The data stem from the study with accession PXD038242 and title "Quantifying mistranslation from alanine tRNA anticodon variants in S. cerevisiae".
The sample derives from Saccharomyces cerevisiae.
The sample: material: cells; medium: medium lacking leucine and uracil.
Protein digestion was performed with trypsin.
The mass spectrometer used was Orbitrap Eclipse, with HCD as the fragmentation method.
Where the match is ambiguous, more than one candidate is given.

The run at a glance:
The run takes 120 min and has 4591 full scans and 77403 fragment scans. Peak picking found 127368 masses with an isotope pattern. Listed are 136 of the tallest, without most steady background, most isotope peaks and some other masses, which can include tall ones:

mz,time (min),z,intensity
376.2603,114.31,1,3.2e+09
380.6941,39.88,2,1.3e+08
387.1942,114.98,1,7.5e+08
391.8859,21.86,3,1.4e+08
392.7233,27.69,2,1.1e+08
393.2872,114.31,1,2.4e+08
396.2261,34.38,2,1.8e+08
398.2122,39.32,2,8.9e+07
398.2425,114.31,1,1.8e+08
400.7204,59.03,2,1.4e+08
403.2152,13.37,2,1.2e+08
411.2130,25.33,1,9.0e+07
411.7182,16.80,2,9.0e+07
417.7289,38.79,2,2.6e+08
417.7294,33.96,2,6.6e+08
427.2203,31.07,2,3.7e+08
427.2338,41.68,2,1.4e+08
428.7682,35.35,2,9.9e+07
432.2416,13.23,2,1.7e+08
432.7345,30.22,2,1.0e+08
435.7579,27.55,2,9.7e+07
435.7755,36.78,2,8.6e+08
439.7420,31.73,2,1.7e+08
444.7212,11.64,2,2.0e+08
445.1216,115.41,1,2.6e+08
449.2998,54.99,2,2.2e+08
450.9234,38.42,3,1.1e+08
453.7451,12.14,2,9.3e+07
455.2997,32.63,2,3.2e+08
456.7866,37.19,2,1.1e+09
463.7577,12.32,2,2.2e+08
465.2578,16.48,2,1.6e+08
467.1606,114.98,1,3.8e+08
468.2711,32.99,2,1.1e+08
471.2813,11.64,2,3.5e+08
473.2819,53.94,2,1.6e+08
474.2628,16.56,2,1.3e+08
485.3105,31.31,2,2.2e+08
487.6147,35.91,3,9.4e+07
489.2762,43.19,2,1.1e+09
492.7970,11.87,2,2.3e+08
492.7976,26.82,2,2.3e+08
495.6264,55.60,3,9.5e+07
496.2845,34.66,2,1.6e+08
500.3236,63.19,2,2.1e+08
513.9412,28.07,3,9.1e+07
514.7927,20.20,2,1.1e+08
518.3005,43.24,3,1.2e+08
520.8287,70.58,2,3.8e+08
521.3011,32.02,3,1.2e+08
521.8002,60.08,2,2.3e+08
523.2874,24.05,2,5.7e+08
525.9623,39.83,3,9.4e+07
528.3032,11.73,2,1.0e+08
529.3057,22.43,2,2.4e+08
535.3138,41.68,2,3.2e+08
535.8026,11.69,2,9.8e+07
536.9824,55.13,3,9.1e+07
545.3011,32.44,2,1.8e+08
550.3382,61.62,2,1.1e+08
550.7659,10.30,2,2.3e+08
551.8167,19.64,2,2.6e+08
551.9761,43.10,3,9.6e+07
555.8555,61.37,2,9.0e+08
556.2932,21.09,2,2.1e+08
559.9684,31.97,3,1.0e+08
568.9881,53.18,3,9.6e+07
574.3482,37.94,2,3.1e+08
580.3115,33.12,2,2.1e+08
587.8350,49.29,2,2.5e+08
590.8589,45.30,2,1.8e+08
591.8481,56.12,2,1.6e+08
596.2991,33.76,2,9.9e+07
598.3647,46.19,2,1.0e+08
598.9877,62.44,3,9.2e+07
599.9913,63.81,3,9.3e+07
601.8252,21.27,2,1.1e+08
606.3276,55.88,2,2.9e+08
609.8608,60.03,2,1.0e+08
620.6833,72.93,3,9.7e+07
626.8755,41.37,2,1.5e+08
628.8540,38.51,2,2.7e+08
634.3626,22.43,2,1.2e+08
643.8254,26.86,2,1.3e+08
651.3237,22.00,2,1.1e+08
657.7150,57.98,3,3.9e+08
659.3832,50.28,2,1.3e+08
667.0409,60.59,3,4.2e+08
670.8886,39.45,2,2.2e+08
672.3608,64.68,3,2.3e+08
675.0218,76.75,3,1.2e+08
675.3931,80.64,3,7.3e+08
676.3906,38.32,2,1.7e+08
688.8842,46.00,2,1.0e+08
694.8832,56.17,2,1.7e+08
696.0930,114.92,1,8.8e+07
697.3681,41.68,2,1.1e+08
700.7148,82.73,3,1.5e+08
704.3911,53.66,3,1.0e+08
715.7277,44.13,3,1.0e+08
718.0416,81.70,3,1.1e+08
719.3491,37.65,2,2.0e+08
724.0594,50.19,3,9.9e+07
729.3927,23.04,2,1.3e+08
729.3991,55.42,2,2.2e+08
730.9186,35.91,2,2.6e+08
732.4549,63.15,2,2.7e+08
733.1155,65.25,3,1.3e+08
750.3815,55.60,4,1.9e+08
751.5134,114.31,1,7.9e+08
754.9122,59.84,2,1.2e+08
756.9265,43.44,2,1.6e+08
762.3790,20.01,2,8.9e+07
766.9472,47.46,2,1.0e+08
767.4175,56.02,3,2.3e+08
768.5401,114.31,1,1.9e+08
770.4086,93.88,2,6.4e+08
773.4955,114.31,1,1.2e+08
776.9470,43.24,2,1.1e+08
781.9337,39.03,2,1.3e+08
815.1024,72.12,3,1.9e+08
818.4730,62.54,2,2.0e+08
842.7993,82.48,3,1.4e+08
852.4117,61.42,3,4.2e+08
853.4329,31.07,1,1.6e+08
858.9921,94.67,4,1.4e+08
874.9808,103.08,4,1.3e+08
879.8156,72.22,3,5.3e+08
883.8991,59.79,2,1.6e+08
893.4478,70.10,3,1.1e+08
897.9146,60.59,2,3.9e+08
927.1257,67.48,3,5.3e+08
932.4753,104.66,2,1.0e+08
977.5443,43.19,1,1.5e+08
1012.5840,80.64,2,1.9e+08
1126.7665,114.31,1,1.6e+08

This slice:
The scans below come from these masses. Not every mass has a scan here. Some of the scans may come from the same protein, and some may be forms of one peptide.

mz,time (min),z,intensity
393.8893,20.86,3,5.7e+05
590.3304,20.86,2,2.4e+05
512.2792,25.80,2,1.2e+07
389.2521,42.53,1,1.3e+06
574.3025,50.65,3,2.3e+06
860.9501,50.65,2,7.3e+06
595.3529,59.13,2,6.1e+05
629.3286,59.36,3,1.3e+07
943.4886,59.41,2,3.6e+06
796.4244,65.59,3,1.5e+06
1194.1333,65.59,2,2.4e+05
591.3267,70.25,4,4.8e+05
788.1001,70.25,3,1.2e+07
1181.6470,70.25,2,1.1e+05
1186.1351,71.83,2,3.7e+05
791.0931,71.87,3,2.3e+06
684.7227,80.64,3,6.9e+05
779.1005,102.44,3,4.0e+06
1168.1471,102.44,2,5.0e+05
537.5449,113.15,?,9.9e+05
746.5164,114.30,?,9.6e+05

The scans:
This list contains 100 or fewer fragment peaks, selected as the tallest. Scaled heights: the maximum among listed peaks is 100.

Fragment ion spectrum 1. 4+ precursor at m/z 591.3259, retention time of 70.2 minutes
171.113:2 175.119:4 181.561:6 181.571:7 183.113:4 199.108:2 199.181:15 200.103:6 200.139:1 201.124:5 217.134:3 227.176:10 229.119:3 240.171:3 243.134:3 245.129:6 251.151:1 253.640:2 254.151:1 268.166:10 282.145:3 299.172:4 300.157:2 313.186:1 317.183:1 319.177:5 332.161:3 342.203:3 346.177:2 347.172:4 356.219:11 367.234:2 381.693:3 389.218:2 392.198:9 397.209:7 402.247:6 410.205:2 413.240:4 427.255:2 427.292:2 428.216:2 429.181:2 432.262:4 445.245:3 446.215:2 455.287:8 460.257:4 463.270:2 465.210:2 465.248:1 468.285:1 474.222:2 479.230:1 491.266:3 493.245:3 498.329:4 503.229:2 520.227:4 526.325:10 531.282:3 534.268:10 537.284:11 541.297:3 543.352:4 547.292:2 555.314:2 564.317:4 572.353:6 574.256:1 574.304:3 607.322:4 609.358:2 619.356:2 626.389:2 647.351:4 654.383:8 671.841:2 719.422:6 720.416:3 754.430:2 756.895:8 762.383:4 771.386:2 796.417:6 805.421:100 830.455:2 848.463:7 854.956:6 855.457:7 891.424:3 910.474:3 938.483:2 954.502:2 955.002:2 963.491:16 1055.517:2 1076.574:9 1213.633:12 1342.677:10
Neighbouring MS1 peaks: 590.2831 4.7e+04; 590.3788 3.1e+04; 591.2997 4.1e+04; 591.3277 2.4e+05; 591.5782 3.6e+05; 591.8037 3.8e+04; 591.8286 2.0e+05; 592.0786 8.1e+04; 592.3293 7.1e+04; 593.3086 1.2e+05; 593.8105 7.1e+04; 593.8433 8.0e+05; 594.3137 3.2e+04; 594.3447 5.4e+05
Peaks accounted for:
y12++ 805.421
y7 963.491
a2 199.181
y9 1213.633
b3 356.219
y12+++ 537.284
b5 526.325
b2 227.176
int PK(ac) 268.166
int PK(ac)EH 534.268
y10 1342.677
y8 1076.574
b6 654.383
y11++ 756.895
b4 455.287
y13++ 13C 855.457
y6 848.463
int PK(ac)E 397.209
int AQ 200.103
y12-H2O++ 796.417
y4 572.353
y13++ 854.956
y3 402.247
y5 719.422
int EV-CO 201.124
y1 175.119
int PK(ac)EHI 647.351
int PK(ac)EHID 762.383
y9++ 607.322
int LEVA 413.240
a5 498.329
int VAQ 299.172
int LE 243.134
int K(ac)E-H2O 282.145
y14-NH3++ 910.474
int LEV 342.203
int EV 229.119
int PK(ac)-CO 240.171
y15++ 13C 955.002
int VPK(ac) 367.234
int K(ac)E 300.157
a4 427.292
int EVAQ 428.216
y10++ 671.841
a6 626.389
y15++ 954.502
int VA 171.113
y6-H2O 830.455
int HI 251.151
Matches:
1) LLEVAQVPK(ac)EHIDEFK(ac)NIR - 90%
From: UTP--glucose-1-phosphate uridylyltransferase (UGP1, P32861)

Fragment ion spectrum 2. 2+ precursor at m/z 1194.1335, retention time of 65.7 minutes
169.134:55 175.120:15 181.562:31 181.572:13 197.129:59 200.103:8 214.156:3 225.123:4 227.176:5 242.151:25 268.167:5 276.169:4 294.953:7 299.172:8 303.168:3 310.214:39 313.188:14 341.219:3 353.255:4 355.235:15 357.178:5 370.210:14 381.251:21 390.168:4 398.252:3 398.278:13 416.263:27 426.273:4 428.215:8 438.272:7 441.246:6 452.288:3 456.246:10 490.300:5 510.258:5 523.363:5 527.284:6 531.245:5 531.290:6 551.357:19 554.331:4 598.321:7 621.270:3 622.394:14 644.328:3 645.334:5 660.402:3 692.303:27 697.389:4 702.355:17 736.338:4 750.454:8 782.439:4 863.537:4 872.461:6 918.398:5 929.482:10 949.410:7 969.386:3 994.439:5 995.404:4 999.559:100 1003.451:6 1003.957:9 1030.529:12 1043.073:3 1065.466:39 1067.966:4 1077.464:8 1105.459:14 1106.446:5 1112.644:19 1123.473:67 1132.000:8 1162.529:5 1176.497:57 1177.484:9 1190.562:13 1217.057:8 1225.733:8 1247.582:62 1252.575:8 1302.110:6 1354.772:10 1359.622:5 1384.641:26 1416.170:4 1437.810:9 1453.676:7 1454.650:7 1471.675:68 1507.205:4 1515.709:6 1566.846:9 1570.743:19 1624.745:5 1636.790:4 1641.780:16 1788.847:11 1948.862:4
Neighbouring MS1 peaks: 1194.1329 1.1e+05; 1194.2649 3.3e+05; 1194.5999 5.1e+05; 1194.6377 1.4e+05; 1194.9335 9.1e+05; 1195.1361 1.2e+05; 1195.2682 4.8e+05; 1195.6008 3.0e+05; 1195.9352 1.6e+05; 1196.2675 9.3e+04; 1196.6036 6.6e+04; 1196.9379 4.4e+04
Peaks accounted for:
y8 999.559
y9 1112.644
y1 175.120
y15++ 929.482
y11 1354.772
y12-CH4SO 1437.810
y13-CH4SO 1566.846
y10 1225.733
y14++ 872.461
b2 227.176
y4 490.300
b10 1162.529
y2 276.169
y5 660.402
b6 644.328
Matches:
1) LIESSNLEM(ox)EIIPNQK(ac)TITR - 90%
From: UTP--glucose-1-phosphate uridylyltransferase (UGP1, P32861)

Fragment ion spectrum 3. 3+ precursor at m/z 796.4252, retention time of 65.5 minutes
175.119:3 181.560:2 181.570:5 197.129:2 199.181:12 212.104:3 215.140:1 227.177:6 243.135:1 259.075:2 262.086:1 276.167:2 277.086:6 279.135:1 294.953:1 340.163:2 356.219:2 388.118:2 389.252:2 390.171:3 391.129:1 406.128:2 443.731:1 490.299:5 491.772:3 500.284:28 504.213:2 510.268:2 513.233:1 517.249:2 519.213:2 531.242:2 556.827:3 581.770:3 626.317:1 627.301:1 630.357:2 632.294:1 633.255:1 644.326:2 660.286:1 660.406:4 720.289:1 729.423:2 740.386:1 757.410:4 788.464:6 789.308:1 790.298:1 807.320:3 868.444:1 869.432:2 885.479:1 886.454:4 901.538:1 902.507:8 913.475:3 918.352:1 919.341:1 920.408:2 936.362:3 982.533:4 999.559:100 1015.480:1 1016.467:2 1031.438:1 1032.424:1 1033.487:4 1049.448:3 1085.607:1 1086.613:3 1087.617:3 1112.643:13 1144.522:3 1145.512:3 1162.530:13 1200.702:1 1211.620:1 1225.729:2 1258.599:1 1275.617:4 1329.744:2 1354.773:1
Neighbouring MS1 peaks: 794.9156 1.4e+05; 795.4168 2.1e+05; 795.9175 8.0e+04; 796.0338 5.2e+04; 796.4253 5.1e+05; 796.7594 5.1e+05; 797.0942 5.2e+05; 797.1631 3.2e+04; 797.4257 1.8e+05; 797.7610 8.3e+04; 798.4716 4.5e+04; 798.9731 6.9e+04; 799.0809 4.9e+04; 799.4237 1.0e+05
The same neutral mass as scan 2, at another charge and at about the same time. Shared peaks include that scan's y1, y2, y4, y5, y8, y9, y10 and y11.
Peaks accounted for:
y8 999.559
y8++ 500.284
y9 1112.643
b10 1162.530
a2 199.181
y7 902.507
int EM(ox) 277.086
y6 788.464
b2 227.177
y4 490.299
y8-NH3 982.533
y5 660.406
b7 757.410
b9 1033.487
b11 1275.617
b8 886.454
y8-NH3++ 491.772
int PN 212.104
int LEM(ox) 390.171
y1 175.119
b10-NH3 1145.512
y9++ 556.827
b10-H2O 1144.522
b6 644.326
int EM(ox)-H2O 259.075
int PNQK(ac) 510.268
b8-NH3 869.432
y2 276.167
int LEM(ox)E 519.213
y10 1225.729
y3 389.252
b3 356.219
int EM(ox)E-H2O 388.118
int PNQ 340.163
int EM(ox)E 406.128
int TI-H2O 197.129
b9-NH3 1016.467
int NLEM(ox) 504.213
b11-NH3 1258.599
y7-NH3 885.479
b7-NH3 740.386
b8-H2O 868.444
y11 1354.773
b6-NH3 627.301
b6-H2O 626.317
b11-CH4SO 1211.620
int TI 215.140
int IE 243.135
b9-H2O 1015.480
Matches:
1) LIESSNLEM(ox)EIIPNQK(ac)TITR - 99%
From: UTP--glucose-1-phosphate uridylyltransferase (UGP1, P32861)

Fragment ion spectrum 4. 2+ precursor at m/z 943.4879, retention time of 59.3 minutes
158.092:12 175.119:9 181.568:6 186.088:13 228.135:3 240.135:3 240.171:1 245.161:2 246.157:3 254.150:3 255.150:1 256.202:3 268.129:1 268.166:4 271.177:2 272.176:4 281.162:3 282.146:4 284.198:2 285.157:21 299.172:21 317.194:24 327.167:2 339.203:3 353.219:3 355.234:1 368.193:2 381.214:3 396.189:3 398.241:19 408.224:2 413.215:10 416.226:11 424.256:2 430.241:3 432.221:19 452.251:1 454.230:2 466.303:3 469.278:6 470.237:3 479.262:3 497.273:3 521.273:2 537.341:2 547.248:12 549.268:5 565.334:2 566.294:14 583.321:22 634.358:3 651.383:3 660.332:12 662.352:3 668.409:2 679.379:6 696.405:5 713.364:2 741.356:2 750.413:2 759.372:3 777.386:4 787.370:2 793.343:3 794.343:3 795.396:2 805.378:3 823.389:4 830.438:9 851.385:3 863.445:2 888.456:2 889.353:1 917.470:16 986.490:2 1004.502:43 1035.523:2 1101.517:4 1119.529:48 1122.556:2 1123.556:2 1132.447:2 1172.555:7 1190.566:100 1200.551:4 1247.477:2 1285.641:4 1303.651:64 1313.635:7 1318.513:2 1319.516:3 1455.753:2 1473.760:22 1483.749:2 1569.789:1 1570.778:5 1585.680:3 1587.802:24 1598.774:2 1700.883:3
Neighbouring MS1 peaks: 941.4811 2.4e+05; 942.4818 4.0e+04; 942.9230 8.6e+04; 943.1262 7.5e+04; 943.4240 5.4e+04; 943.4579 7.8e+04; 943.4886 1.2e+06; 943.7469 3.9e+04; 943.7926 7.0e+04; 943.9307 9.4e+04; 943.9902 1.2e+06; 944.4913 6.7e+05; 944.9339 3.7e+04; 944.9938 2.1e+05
Peaks accounted for:
y11 1190.566
y12 1303.651
y10 1119.529
y9 1004.502
y3 317.194
y14 1587.802
y13 1473.760
b5 583.321
b3 299.172
int NK(ac) 285.157
y4 432.221
int LNK(ac) 398.241
y8 917.470
b5-NH3 566.294
b2 186.088
a2 158.092
y6 660.332
y5 547.248
b4 413.215
y1 175.119
y7 830.438
y11-H2O 1172.555
int ALNK(ac) 469.278
b6-NH3 679.379
y14-NH3 1570.778
b6 696.405
y12-H2O 1285.641
y10-H2O 1101.517
b3-NH3 282.146
b4-NH3 396.189
int K(ac)L-CO 256.202
y2 246.157
b3-H2O 281.162
y15 1700.883
int LN 228.135
y13-H2O 1455.753
int K(ac)L 284.198
b7-NH3 750.413
y9-H2O 986.490
a3 271.177
a6 668.409
int K(ac)LA 355.234
b14 1569.789
Matches:
1) NALNK(ac)LADSSK(ac)LDDAAR - 90%
From: UTP--glucose-1-phosphate uridylyltransferase (UGP1, P32861)

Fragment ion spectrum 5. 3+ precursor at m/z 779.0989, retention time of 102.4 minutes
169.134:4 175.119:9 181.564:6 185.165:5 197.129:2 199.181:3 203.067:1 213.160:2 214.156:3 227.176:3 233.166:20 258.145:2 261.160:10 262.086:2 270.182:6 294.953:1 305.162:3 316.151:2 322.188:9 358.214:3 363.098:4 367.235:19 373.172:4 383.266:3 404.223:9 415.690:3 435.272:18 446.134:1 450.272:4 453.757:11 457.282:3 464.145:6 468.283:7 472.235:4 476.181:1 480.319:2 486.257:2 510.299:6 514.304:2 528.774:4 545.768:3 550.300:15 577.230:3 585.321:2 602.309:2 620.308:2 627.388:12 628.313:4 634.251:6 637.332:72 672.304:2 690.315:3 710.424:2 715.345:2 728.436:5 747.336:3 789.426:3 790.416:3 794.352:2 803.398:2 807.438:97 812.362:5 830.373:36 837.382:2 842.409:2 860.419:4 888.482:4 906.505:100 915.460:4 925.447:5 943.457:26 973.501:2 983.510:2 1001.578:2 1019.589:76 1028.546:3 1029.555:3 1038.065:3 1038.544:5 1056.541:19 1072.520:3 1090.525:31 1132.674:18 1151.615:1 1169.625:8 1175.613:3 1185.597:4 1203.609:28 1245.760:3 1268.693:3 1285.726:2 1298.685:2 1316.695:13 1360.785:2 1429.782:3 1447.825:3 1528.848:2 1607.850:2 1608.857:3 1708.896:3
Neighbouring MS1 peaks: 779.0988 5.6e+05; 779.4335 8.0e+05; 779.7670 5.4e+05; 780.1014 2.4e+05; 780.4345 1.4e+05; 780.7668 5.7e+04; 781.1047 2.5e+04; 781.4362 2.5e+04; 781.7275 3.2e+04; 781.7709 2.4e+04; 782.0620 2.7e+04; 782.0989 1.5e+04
Peaks accounted for:
y7 906.505
y6 807.438
y8 1019.589
y5 637.332
b9 1090.525
b10 1203.609
a2 233.166
int PVK(ac) 367.235
y3 435.272
y9 1132.674
y4 550.300
b11 1316.695
b5 627.388
y7++ 453.757
b2 261.160
y1 175.119
y6++ 404.223
y2 322.188
int PVK(ac)T 468.283
int TC(cam)SD 464.145
y8++ 510.299
int VK(ac) 270.182
int LV-CO 185.165
b6 728.436
b10-H2O 1185.597
int K(ac)SD 373.172
int PVK(ac)TC(cam) 628.313
int PV-CO 169.134
int C(cam)SD 363.098
b12 1429.782
y14 1708.896
int LVK(ac) 383.266
b9-H2O 1072.520
y10 1245.760
a10 1175.613
y17-NH3++ 1029.555
b3 358.214
y17++ 1038.065
y2-NH3 305.162
int LL 227.176
int LL-CO 199.181
y12 1447.825
b9++ 545.768
y13 13C 1608.857
b4 457.282
y6-NH3 790.416
y6-H2O 789.426
int SDL 316.151
int PV 197.129
y13 1607.850
b11-H2O 1298.685
y11 1360.785
int PVK(ac)TC(cam)S 715.345
int K(ac)SDL 486.257
int K(ac)S 258.145
int LV 213.160
int LPVK(ac) 480.319
b13 1528.848
int TC(cam) 262.086
y8-H2O 1001.578
b6-H2O 710.424
b10++ 602.309
y5-NH3 620.308
int C(cam)SDL 476.181
int SD 203.067
Matches:
1) FLPVK(ac)TC(cam)SDLLLVK(ac)SDLFR - 90%
From: UTP--glucose-1-phosphate uridylyltransferase (UGP1, P32861)

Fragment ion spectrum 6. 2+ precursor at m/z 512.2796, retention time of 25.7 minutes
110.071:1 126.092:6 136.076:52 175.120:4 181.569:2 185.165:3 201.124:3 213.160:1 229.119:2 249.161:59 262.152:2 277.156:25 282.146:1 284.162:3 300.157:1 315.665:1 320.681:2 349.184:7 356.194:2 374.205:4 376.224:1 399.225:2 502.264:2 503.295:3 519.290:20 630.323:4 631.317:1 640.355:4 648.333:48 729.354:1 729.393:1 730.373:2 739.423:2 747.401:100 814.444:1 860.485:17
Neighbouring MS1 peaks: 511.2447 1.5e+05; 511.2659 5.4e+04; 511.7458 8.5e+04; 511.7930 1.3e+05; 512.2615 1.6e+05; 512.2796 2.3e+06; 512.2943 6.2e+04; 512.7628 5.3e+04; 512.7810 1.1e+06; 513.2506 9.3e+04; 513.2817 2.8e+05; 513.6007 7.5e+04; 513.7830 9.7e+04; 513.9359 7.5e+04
Peaks accounted for:
y6 747.401
a2 249.161
immonium Y 136.076
y5 648.333
b2 277.156
y4 519.290
y7 860.485
y3 349.184
immonium K(ac)-NH3 126.092
y1 175.120
y6++ 374.205
y5-H2O 630.323
int LV-CO 185.165
int VE-CO 201.124
y2 262.152
int VEK(ac) 399.225
int VE 229.119
y6-NH3 730.373
y4-NH3 502.264
b3 376.224
int LV 213.160
y5-H2O++ 315.665
int EK(ac)-H2O 282.146
y6-H2O 729.393
int EK(ac) 300.157
Matches:
1) YLVEK(ac)SSR - 99%
From: UTP--glucose-1-phosphate uridylyltransferase (UGP1, P32861)

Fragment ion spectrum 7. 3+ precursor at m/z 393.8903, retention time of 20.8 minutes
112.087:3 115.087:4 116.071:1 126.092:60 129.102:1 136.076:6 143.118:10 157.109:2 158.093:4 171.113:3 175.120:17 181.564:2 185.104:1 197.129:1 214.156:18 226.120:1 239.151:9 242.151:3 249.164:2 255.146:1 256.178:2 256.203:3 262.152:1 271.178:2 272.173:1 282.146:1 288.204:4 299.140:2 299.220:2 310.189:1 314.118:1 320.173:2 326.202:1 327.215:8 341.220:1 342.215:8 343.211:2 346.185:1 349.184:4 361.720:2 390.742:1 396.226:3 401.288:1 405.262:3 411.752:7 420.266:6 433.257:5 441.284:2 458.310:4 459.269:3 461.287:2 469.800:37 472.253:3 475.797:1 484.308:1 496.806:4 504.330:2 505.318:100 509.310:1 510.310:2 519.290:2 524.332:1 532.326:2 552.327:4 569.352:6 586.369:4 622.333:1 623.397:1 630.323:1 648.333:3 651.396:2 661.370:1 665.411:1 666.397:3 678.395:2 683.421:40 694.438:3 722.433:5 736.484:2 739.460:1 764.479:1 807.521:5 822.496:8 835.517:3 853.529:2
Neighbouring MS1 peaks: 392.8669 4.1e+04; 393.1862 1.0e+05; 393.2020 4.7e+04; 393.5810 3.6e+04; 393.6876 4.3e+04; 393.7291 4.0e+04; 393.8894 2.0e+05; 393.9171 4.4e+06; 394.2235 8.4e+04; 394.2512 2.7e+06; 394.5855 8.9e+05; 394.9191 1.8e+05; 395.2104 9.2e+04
Against scan 6, this peptide measures about 156.10 Da heavier. Shared peaks include that scan's y1, y2, y3, y4 and y5. Shifted by that mass: scan 6's b2 to 433.257 (b3 here), b3 to 532.326 (b4 here).
Peaks accounted for:
immonium K(ac)-NH3 126.092
y1 175.120
immonium K(ac) 143.118
immonium Y 136.076
b3 433.257
y3 349.184
y1-NH3 158.093
a3 405.262
y5 648.333
immonium R-NH3 112.087
b2 320.173
y4 519.290
a4 504.330
b4 532.326
y1-H2O 157.109
y5-H2O 630.323
b5 661.370
y2 262.152
Matches:
1) RYLVEK(ac)SSR - 90%
From: UTP--glucose-1-phosphate uridylyltransferase (UGP1, P32861)

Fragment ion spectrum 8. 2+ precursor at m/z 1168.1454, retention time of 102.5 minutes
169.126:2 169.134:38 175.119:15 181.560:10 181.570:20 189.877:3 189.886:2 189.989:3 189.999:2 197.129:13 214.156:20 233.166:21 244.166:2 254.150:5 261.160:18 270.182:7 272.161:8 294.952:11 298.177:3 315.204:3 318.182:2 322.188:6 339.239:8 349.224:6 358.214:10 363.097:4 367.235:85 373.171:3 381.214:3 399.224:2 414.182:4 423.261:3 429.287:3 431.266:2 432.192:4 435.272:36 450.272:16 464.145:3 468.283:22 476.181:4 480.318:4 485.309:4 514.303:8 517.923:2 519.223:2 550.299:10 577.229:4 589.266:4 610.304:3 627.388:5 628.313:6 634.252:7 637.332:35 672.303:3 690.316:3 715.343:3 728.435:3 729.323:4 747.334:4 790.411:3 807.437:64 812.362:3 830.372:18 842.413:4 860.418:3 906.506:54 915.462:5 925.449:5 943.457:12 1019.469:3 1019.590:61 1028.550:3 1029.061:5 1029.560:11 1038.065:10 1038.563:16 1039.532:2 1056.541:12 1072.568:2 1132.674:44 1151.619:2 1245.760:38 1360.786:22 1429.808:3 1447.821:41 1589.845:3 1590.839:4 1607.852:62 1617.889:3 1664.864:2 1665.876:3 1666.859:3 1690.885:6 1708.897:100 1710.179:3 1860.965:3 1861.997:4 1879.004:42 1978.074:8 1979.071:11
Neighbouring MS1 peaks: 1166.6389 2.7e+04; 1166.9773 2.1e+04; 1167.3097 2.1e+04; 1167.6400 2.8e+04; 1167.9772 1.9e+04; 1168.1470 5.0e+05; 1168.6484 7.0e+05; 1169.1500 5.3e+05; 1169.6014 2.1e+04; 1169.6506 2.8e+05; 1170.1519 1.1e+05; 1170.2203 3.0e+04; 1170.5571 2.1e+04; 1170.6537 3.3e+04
Same neutral mass as scan 5, at another charge and at about the same time. Recurring here: scan 5's y8, y9, y10, y11, y12, y13, y14 and y17++.
Peaks accounted for:
y14 1708.897
int PVK(ac) 367.235
y6 807.437
y13 1607.852
y8 1019.590
y7 906.506
y9 1132.674
y15 1879.004
y12 1447.821
int PV-CO 169.134
y10 1245.760
y3 435.272
y5 637.332
int PVK(ac)T 468.283
y11 1360.786
a2 233.166
b2 261.160
y17++ 13C 1038.563
y1 175.119
int PV 197.129
y17-NH3++ 1029.560
y16 13C 1979.071
y4 550.299
b3 358.214
y17++ 1038.065
int K(ac)T 272.161
y16 1978.074
int VK(ac) 270.182
int PVK(ac)TC(cam) 628.313
y2 322.188
y14-H2O 1690.885
b5 627.388
y17-H2O++ 1029.061
int K(ac)T-H2O 254.150
y13-H2O 13C 1590.839
int K(ac)TC(cam) 432.192
int LPVK(ac) 480.318
int C(cam)SD 363.097
int K(ac)TC(cam)-H2O 414.182
int C(cam)SDL 476.181
int PVK(ac)TC(cam)S 715.343
int K(ac)SD 373.171
y13-H2O 1589.845
y12-H2O 1429.808
int TC(cam)SD 464.145
y6-NH3 790.411
b6 728.435
int K(ac)T-CO 244.166
int K(ac)TC(cam)S 519.223
b18-NH3++ 1072.568
Matches:
1) FLPVK(ac)TC(cam)SDLLLVK(ac)SDLFR - 90%
From: UTP--glucose-1-phosphate uridylyltransferase (UGP1, P32861)

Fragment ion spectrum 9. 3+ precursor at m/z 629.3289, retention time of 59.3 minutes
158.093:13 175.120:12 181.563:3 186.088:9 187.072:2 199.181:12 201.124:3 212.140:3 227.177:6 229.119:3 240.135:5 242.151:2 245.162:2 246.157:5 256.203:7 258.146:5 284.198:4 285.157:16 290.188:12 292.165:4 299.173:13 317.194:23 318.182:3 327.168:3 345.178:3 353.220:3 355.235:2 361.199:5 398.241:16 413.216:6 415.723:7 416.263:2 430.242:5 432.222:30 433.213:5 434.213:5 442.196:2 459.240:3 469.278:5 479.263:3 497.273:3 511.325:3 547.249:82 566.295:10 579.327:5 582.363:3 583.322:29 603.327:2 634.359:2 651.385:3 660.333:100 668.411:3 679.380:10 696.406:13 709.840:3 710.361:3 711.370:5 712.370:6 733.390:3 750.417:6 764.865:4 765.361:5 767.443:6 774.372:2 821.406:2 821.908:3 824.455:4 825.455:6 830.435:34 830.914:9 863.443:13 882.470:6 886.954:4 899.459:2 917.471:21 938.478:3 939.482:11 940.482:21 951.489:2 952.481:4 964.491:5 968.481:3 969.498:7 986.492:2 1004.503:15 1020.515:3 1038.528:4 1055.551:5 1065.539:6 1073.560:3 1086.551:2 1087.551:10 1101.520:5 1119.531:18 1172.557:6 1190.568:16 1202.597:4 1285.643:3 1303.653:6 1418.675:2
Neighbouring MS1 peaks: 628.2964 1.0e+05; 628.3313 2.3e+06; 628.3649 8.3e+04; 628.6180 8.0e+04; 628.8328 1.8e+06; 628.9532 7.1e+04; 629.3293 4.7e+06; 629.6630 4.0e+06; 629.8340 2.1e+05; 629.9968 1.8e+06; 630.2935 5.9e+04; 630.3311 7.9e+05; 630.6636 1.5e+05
Same neutral mass as scan 4, at another charge and at about the same time. Recurring here: that scan's y5, y6, y7, y8, y9, y10, y11 and y12.
Peaks accounted for:
y6 660.333
y5 547.249
y7 830.435
y4 432.222
b5 583.322
y3 317.194
y8 917.471
y10 1119.531
int LNK(ac) 398.241
int NK(ac) 285.157
y11 1190.568
y9 1004.503
a2 158.093
b6 696.406
b3 299.173
y1 175.120
b5-NH3 566.295
b6-NH3 679.380
b2 186.088
b9 969.498
int K(ac)L-CO 256.203
y7++ 415.723
b7-NH3 750.417
b8 882.470
y12 1303.653
y11-H2O 1172.557
b7 767.443
b4 413.216
int ALNK(ac) 469.278
int SK(ac)-H2O 240.135
int SK(ac) 258.146
y10-H2O 1101.520
y2 246.157
int K(ac)L 284.198
b10-H2O 1038.528
b5++ 292.165
b9-NH3 952.481
int SSK(ac)-H2O 327.168
int LD-CO 201.124
int LNK(ac)L 511.325
y8++ 459.240
y12-H2O 1285.643
int SSK(ac) 345.178
int LD 229.119
a6 668.411
y9-H2O 986.492
int AD 187.072
int K(ac)LA 355.235
b9-H2O 951.489
y8-H2O 899.459
Matches:
1) NALNK(ac)LADSSK(ac)LDDAAR - 90%
From: UTP--glucose-1-phosphate uridylyltransferase (UGP1, P32861)

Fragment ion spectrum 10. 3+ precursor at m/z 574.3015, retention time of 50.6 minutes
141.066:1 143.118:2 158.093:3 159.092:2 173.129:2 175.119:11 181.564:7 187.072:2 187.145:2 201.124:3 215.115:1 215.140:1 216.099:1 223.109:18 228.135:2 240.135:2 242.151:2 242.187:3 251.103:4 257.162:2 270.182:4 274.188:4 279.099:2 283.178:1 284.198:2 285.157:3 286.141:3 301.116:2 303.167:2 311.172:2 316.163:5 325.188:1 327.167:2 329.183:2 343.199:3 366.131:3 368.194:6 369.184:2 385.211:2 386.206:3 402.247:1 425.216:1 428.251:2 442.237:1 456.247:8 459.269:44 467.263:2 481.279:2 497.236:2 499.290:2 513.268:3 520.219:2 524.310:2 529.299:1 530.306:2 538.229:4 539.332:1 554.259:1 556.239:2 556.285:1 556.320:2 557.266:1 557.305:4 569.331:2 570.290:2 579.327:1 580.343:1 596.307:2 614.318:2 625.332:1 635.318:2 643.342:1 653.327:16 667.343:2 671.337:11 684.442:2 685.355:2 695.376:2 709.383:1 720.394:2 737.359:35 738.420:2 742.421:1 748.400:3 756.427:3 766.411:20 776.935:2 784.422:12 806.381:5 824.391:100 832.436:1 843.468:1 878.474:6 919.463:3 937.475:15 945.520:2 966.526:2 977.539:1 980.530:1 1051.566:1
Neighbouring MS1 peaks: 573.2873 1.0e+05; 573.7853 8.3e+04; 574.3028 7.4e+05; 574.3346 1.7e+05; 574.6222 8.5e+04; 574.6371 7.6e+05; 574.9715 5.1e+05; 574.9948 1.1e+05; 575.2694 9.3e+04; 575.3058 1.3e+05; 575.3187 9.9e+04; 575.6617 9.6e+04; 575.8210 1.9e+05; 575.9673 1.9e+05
Peaks accounted for:
y7 824.391
y4 459.269
y6 737.359
b8-H2O 766.411
int SY-CO 223.109
b7-H2O 653.327
y8 937.475
b8 784.422
y1 175.119
b7 671.337
b4 456.247
y7-H2O 806.381
int SY 251.103
int VK(ac) 270.182
y2 274.188
int IS 201.124
b5 513.268
int VK(ac)-CO 242.187
int K(ac)GGT 386.206
int K(ac)GG 285.157
a8 756.427
y8-H2O 919.463
b3 286.141
y1-NH3 158.093
int SYD 366.131
int IS-CO 173.129
immonium K(ac) 143.118
int YD 279.099
b6 570.290
a4 428.251
int TL-CO 187.145
b2 187.072
int GGTL 329.183
y6++ 369.184
int DGQ 301.116
int K(ac)G 228.135
b7-H2O++ 327.167
y11-NH3++ 596.307
int DVK(ac) 385.211
b10-H2O 966.526
y2-NH3 257.162
y5-H2O 556.285
y3 402.247
int TL 215.140
a7 643.342
y4-NH3 442.237
y5-NH3 557.266
int GGT 216.099
y13-H2O++ 709.383
Matches:
1) ADVK(ac)GGTLISYDGQVR - 99%
From: UTP--glucose-1-phosphate uridylyltransferase (UGP1, P32861)

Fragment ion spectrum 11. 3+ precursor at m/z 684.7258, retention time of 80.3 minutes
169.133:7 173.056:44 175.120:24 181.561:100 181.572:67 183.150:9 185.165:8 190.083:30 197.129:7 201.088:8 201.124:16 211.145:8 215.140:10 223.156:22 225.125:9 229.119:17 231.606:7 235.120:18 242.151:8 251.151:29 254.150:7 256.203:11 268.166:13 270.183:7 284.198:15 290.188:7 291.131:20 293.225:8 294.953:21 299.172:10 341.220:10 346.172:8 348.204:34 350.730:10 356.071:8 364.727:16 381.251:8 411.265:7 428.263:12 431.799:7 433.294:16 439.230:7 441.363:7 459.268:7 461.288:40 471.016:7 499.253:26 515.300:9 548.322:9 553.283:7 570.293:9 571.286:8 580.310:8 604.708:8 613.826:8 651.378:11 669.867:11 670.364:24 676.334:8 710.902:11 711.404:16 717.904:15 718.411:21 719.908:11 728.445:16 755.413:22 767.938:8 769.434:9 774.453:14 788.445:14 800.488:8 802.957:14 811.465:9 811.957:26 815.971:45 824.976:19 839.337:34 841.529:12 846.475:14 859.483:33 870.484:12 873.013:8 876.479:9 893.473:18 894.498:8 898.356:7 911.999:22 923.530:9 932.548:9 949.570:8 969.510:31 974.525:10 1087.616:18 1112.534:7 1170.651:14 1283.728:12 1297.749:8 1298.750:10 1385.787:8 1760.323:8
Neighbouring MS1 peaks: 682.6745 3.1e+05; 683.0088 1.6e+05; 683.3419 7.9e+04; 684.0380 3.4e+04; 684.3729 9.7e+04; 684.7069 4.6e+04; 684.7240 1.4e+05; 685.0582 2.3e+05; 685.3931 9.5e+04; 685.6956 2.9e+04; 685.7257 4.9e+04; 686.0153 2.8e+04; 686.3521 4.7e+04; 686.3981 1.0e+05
Peaks accounted for:
b14-H2O++ 815.971
y2-NH3 173.056
b4 461.288
b3 348.204
y2 190.083
y7 755.413
b12++ 13C 718.411
y3 291.131
b14++ 824.976
b6++ 364.727
b6 728.445
a4 433.294
b12++ 717.904
b13++ 774.453
b7 841.529
b11 13C 1298.750
a2 183.150
b16-NH3++ 923.530
b11 1297.749
b15-NH3++ 873.013
int IPK(ac) 381.251
b2 211.145
Matches:
1) IPHIPK(ac)IVELDHLTITGN - 99%
From: UTP--glucose-1-phosphate uridylyltransferase (UGP1, P32861)

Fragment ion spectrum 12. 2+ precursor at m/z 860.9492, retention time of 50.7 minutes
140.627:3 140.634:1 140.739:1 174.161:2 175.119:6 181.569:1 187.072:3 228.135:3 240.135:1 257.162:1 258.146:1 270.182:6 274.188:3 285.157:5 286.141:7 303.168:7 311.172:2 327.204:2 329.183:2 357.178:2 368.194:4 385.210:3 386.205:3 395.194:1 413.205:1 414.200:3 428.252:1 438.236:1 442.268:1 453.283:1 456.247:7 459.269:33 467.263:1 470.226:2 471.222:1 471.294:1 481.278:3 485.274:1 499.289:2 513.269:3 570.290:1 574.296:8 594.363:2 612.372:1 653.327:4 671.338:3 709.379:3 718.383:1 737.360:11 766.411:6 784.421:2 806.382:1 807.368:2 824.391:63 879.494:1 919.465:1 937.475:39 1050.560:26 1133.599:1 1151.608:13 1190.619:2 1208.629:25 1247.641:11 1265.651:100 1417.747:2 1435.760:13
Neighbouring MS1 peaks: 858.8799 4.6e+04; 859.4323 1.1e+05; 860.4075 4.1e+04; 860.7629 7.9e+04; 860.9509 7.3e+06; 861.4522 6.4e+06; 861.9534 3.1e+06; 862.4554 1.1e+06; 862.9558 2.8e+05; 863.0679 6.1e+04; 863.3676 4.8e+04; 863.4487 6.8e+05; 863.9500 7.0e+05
The same neutral mass as scan 10, in a different charge state and at about the same time. Recurring here: that scan's b7, b8, y1, y2, y4, y6, y7 and y8.
Peaks accounted for:
y12 1265.651
y7 824.391
y8 937.475
y4 459.269
y9 1050.560
y11 1208.629
y10 1151.608
y13 1435.760
y6 737.360
y12-H2O 1247.641
y5 574.296
b4 456.247
b3 286.141
y1 175.119
int VK(ac) 270.182
b8-H2O 766.411
int K(ac)GG 285.157
b7-H2O 653.327
y13-H2O++ 709.379
int DVK(ac) 385.210
int K(ac)G 228.135
int K(ac)GGT 386.205
y2 274.188
b7 671.338
b2 187.072
b5 513.269
y11-H2O 1190.619
b8 784.421
int GGTL 329.183
y13-H2O 1417.747
y7-NH3 807.368
int VK(ac)G 327.204
a5 485.274
a4 428.252
y13++ 718.383
b4-H2O 438.236
a3 258.146
y2-NH3 257.162
b6 570.290
y10-H2O 1133.599
y8-H2O 919.465
y7-H2O 806.382
b9-H2O 879.494
Matches:
1) ADVK(ac)GGTLISYDGQVR - 99%
From: UTP--glucose-1-phosphate uridylyltransferase (UGP1, P32861)

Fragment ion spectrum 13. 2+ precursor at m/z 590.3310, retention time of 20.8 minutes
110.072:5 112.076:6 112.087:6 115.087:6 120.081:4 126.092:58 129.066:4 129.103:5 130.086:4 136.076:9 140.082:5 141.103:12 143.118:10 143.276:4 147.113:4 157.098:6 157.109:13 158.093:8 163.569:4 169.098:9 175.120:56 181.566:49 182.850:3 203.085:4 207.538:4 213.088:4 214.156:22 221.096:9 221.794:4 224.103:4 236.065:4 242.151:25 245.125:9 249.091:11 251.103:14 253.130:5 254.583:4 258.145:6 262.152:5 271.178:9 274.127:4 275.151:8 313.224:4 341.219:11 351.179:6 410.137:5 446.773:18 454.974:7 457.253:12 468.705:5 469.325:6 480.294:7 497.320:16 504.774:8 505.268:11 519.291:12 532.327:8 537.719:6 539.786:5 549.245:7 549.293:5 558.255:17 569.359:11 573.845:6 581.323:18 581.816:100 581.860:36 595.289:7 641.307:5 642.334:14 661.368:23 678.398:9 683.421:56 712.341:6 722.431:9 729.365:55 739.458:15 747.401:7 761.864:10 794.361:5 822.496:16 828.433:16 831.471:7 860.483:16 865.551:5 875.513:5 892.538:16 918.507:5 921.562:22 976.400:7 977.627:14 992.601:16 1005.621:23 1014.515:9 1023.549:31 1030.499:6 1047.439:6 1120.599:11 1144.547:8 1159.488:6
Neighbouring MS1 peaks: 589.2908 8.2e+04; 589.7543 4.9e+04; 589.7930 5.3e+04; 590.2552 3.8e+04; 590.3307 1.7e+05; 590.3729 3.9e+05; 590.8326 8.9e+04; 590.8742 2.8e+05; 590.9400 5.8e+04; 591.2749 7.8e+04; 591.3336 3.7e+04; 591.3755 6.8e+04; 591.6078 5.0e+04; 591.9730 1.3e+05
The same neutral mass as scan 7, at another charge and at about the same time. Shared peaks include scan 7's b4, b5, y1, y2 and y4.
Peaks accounted for:
p-NH3++ 581.816
immonium K(ac)-NH3 126.092
y1 175.120
y8 1023.549
b5 661.368
p-H2O++ 581.323
y7 860.483
y1-H2O 157.109
y4 519.291
int YLVE 505.268
immonium K(ac) 143.118
y2-NH3 245.125
immonium Y 136.076
y1-NH3 158.093
b4 532.327
y6 747.401
b6 831.471
immonium R-NH3 112.087
b7 918.507
y2 262.152
Matches:
1) RYLVEK(ac)SSR - 99%
From: UTP--glucose-1-phosphate uridylyltransferase (UGP1, P32861)

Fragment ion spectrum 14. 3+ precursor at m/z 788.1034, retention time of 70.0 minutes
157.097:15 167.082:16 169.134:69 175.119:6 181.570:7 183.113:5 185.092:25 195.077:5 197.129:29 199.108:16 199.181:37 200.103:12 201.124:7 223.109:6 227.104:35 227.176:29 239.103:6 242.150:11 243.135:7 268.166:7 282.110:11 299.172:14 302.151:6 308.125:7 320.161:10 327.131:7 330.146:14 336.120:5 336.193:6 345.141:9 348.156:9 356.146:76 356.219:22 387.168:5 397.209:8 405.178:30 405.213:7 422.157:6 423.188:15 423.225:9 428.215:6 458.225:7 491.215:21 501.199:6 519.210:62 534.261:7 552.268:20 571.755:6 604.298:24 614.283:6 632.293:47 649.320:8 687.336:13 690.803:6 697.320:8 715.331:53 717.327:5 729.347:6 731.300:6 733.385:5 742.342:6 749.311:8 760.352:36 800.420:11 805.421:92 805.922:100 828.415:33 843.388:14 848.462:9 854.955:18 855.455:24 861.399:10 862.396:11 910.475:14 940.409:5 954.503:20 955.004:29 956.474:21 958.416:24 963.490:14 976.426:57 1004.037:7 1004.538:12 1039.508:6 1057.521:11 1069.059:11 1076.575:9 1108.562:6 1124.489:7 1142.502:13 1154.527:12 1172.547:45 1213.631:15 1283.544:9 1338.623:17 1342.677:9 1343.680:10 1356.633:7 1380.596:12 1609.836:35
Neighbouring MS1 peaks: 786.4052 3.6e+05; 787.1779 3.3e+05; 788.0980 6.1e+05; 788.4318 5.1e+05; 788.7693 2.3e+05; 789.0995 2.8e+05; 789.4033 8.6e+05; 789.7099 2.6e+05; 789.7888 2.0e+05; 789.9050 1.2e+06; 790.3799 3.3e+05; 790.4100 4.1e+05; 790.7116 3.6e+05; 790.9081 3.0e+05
The same neutral mass as scan 1, at another charge and at about the same time. Recurring here: that scan's y6, y7, y8, y9, y10, y12++, y13++ and y15++.
Peaks accounted for:
y12++ 13C 805.922
y12++ 805.421
a2 199.181
y12 1609.836
y15++ 13C 955.004
b2 227.176
y13++ 13C 855.455
b3 356.219
y15++ 954.503
y13++ 854.955
y9 1213.631
y7 963.490
y14-NH3++ 910.475
y16++ 13C 1004.538
y10 13C 1343.680
y8 1076.575
y10 1342.677
y6 848.462
y16++ 1004.037
y1 175.119
Matches:
1) LLEVAQVPK(ac)EHIDEFK(ac)NIR - 90%
From: UTP--glucose-1-phosphate uridylyltransferase (UGP1, P32861)

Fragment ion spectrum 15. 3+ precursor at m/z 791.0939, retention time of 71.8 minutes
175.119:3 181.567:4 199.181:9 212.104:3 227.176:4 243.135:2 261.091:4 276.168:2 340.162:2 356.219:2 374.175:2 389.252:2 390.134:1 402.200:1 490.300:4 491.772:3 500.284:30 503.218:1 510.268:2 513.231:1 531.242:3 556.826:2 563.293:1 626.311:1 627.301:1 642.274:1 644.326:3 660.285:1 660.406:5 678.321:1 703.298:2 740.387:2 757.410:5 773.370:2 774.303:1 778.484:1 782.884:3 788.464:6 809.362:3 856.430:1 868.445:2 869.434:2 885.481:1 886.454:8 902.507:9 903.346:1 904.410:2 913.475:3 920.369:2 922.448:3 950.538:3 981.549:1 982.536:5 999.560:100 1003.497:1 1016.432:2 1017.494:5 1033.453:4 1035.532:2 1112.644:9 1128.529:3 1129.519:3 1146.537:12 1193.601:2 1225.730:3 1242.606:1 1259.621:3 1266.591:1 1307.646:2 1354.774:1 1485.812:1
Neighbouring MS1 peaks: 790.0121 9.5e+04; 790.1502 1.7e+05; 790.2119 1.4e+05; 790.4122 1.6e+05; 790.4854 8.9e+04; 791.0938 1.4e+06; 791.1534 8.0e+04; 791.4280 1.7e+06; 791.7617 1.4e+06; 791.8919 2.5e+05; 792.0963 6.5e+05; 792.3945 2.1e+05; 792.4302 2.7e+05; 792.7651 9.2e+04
Relative to scan 2, this peptide measures about 15.99 Da lighter. Shared peaks include scan 2's y1, y2, y4, y5, y8, y9, y10 and y11. Moved by the same mass: scan 2's b10 to 1146.537.
Peaks accounted for:
y8 999.560
y8++ 500.284
b10 1146.537
y9 1112.644
a2 199.181
y7 902.507
b8 886.454
y6 788.464
b9 1017.494
b7 757.410
y5 660.406
y8-NH3 982.536
b2 227.176
y4 490.300
int EM 261.091
y8-NH3++ 491.772
y10 1225.730
b6 644.326
int PN 212.104
b11 1259.621
b10-NH3 1129.519
y1 175.119
b10-H2O 1128.529
y9++ 556.826
b8-NH3 869.434
int PNQ 340.162
b8-H2O 868.445
int PNQK(ac) 510.268
y2 276.168
b7-NH3 740.387
int LEM 374.175
y3 389.252
int IE 243.135
b3 356.219
b6-H2O 626.311
b6-NH3 627.301
y11 1354.774
y7-NH3 885.481
y12 1485.812
int EME 390.134
int SSNL 402.200
b11-NH3 1242.606
y8-H2O 981.549
int LEME 503.218
Matches:
1) LIESSNLEMEIIPNQK(ac)TITR - 99%
From: UTP--glucose-1-phosphate uridylyltransferase (UGP1, P32861)

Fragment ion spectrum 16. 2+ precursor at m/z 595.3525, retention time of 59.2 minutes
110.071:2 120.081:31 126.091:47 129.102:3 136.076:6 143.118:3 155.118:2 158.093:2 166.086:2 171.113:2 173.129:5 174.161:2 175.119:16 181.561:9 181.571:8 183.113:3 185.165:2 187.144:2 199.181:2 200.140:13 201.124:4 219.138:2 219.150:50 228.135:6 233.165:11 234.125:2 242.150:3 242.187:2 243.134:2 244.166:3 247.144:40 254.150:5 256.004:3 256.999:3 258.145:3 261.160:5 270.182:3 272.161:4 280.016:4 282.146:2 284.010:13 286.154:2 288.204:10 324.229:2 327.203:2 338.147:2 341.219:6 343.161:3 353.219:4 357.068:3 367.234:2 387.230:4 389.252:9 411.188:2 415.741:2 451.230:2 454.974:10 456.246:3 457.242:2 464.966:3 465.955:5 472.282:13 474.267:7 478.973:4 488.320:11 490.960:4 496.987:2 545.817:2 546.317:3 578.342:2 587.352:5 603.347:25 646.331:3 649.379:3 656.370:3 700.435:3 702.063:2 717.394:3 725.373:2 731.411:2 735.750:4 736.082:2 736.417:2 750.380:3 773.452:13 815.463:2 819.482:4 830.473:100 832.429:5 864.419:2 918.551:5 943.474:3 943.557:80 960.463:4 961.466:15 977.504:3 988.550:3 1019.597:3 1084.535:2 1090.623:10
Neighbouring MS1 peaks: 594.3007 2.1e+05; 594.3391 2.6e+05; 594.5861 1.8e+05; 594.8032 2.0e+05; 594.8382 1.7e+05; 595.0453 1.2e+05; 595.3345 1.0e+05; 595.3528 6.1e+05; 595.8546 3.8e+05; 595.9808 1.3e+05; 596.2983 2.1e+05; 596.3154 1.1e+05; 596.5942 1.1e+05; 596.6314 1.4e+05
Peaks accounted for:
y7 830.473
y8 943.557
a2 219.150
immonium K(ac)-NH3 126.091
b2 247.144
immonium F 120.081
y5 603.347
y1 175.119
int GK(ac)-CO 200.140
y6 773.452
y8++ 472.282
int FL-CO 233.165
y4 488.320
y2 288.204
y9 1090.623
y3 389.252
int LGK(ac) 341.219
int GK(ac) 228.135
b5 587.352
int VT-CO 173.129
int FL 261.160
y6++ 387.230
int VT 201.124
int GK(ac)D 343.161
int VT-H2O 183.113
immonium K(ac) 143.118
y9++ 13C 546.317
int LGK(ac)D 456.246
y9++ 545.817
y7++ 415.741
y1-NH3 158.093
int LG 171.113
Matches:
1) VFLGK(ac)DVTLR - 99%
From: UTP--glucose-1-phosphate uridylyltransferase (UGP1, P32861)

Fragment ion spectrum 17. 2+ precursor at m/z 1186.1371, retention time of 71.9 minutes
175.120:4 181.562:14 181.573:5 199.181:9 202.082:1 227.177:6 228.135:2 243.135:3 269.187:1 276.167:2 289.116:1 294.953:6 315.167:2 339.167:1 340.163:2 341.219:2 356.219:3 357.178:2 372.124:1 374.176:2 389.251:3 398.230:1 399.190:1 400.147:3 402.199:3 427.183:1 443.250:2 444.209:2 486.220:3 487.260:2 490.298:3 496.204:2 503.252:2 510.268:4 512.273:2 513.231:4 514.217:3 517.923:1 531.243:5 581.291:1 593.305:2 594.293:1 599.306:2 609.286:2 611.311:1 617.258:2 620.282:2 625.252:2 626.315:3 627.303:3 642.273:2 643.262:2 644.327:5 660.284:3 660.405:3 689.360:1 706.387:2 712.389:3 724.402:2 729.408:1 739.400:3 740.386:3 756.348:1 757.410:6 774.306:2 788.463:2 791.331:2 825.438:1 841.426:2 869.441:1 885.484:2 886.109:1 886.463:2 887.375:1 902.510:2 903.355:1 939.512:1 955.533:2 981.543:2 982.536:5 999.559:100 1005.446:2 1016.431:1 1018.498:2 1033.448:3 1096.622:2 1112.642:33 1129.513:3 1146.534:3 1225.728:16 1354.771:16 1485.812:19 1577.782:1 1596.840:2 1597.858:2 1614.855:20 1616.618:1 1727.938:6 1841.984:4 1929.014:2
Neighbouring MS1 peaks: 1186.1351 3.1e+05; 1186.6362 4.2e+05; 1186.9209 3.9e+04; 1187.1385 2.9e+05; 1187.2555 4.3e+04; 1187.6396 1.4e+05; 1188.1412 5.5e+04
The same neutral mass as scan 15, in a different charge state and at about the same time. Shared peaks include that scan's y5, y6, y7, y8, y9, y10, y11 and y12.
Peaks accounted for:
y8 999.559
y9 1112.642
y13 1614.855
y12 1485.812
y10 1225.728
y11 1354.771
a2 199.181
b2 227.177
b7 757.410
y14 1727.938
y8-NH3 982.536
b6 644.327
y1 175.120
int PNQK(ac) 510.268
y15 1841.984
b10 1146.534
b3 356.219
int IE 243.135
y5 660.405
b6-H2O 626.315
y3 389.251
y4 490.298
b6-NH3 627.303
b7-NH3 740.386
b10-NH3 1129.513
int SSNL 402.199
b7-H2O 739.400
b4 443.250
y16 1929.014
y2 276.167
int NL 228.135
y6 788.463
int SNL 315.167
int SNLE 444.209
int PNQK(ac)TI 724.402
y13-H2O 1596.840
int LEM 374.176
y7 902.510
int NLE 357.178
y8-H2O 981.543
b5-H2O 512.273
int PNQ 340.163
int MEII 487.260
y7-NH3 885.484
int SSN 289.116
int SN 202.082
int PNQK(ac)T 611.311
int NLE-H2O 339.167
Matches:
1) LIESSNLEMEIIPNQK(ac)TITR - 99%
From: UTP--glucose-1-phosphate uridylyltransferase (UGP1, P32861)

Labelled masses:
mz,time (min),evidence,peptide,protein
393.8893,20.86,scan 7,RYLVEK(ac)SSR,UGP1
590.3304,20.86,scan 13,RYLVEK(ac)SSR,UGP1
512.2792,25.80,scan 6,YLVEK(ac)SSR,UGP1
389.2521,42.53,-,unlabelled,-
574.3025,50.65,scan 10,ADVK(ac)GGTLISYDGQVR,UGP1
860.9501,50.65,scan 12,ADVK(ac)GGTLISYDGQVR,UGP1
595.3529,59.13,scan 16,VFLGK(ac)DVTLR,UGP1
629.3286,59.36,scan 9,NALNK(ac)LADSSK(ac)LDDAAR,UGP1
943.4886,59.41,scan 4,NALNK(ac)LADSSK(ac)LDDAAR,UGP1
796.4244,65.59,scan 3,LIESSNLEM(ox)EIIPNQK(ac)TITR,UGP1
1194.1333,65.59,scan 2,LIESSNLEM(ox)EIIPNQK(ac)TITR,UGP1
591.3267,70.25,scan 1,LLEVAQVPK(ac)EHIDEFK(ac)NIR,UGP1
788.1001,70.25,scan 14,LLEVAQVPK(ac)EHIDEFK(ac)NIR,UGP1
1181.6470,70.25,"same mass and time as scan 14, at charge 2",LLEVAQVPK(ac)EHIDEFK(ac)NIR,UGP1
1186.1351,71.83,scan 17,LIESSNLEMEIIPNQK(ac)TITR,UGP1
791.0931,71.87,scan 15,LIESSNLEMEIIPNQK(ac)TITR,UGP1
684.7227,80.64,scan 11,IPHIPK(ac)IVELDHLTITGN,UGP1
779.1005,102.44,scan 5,FLPVK(ac)TC(cam)SDLLLVK(ac)SDLFR,UGP1
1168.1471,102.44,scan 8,FLPVK(ac)TC(cam)SDLLLVK(ac)SDLFR,UGP1
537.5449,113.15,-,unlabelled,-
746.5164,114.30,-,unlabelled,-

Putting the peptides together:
- Scans 1, 2, 3, 4, 5, 6, 7, 8, 9, 10, 11, 12, 13, 14, 15, 16 and 17: 9 peptides of UTP--glucose-1-phosphate uridylyltransferase (UGP1, P32861). These scans cover residues 29-45, 61-69, 277-311, 331-350, 384-402 and 437-464 of its 499 residues.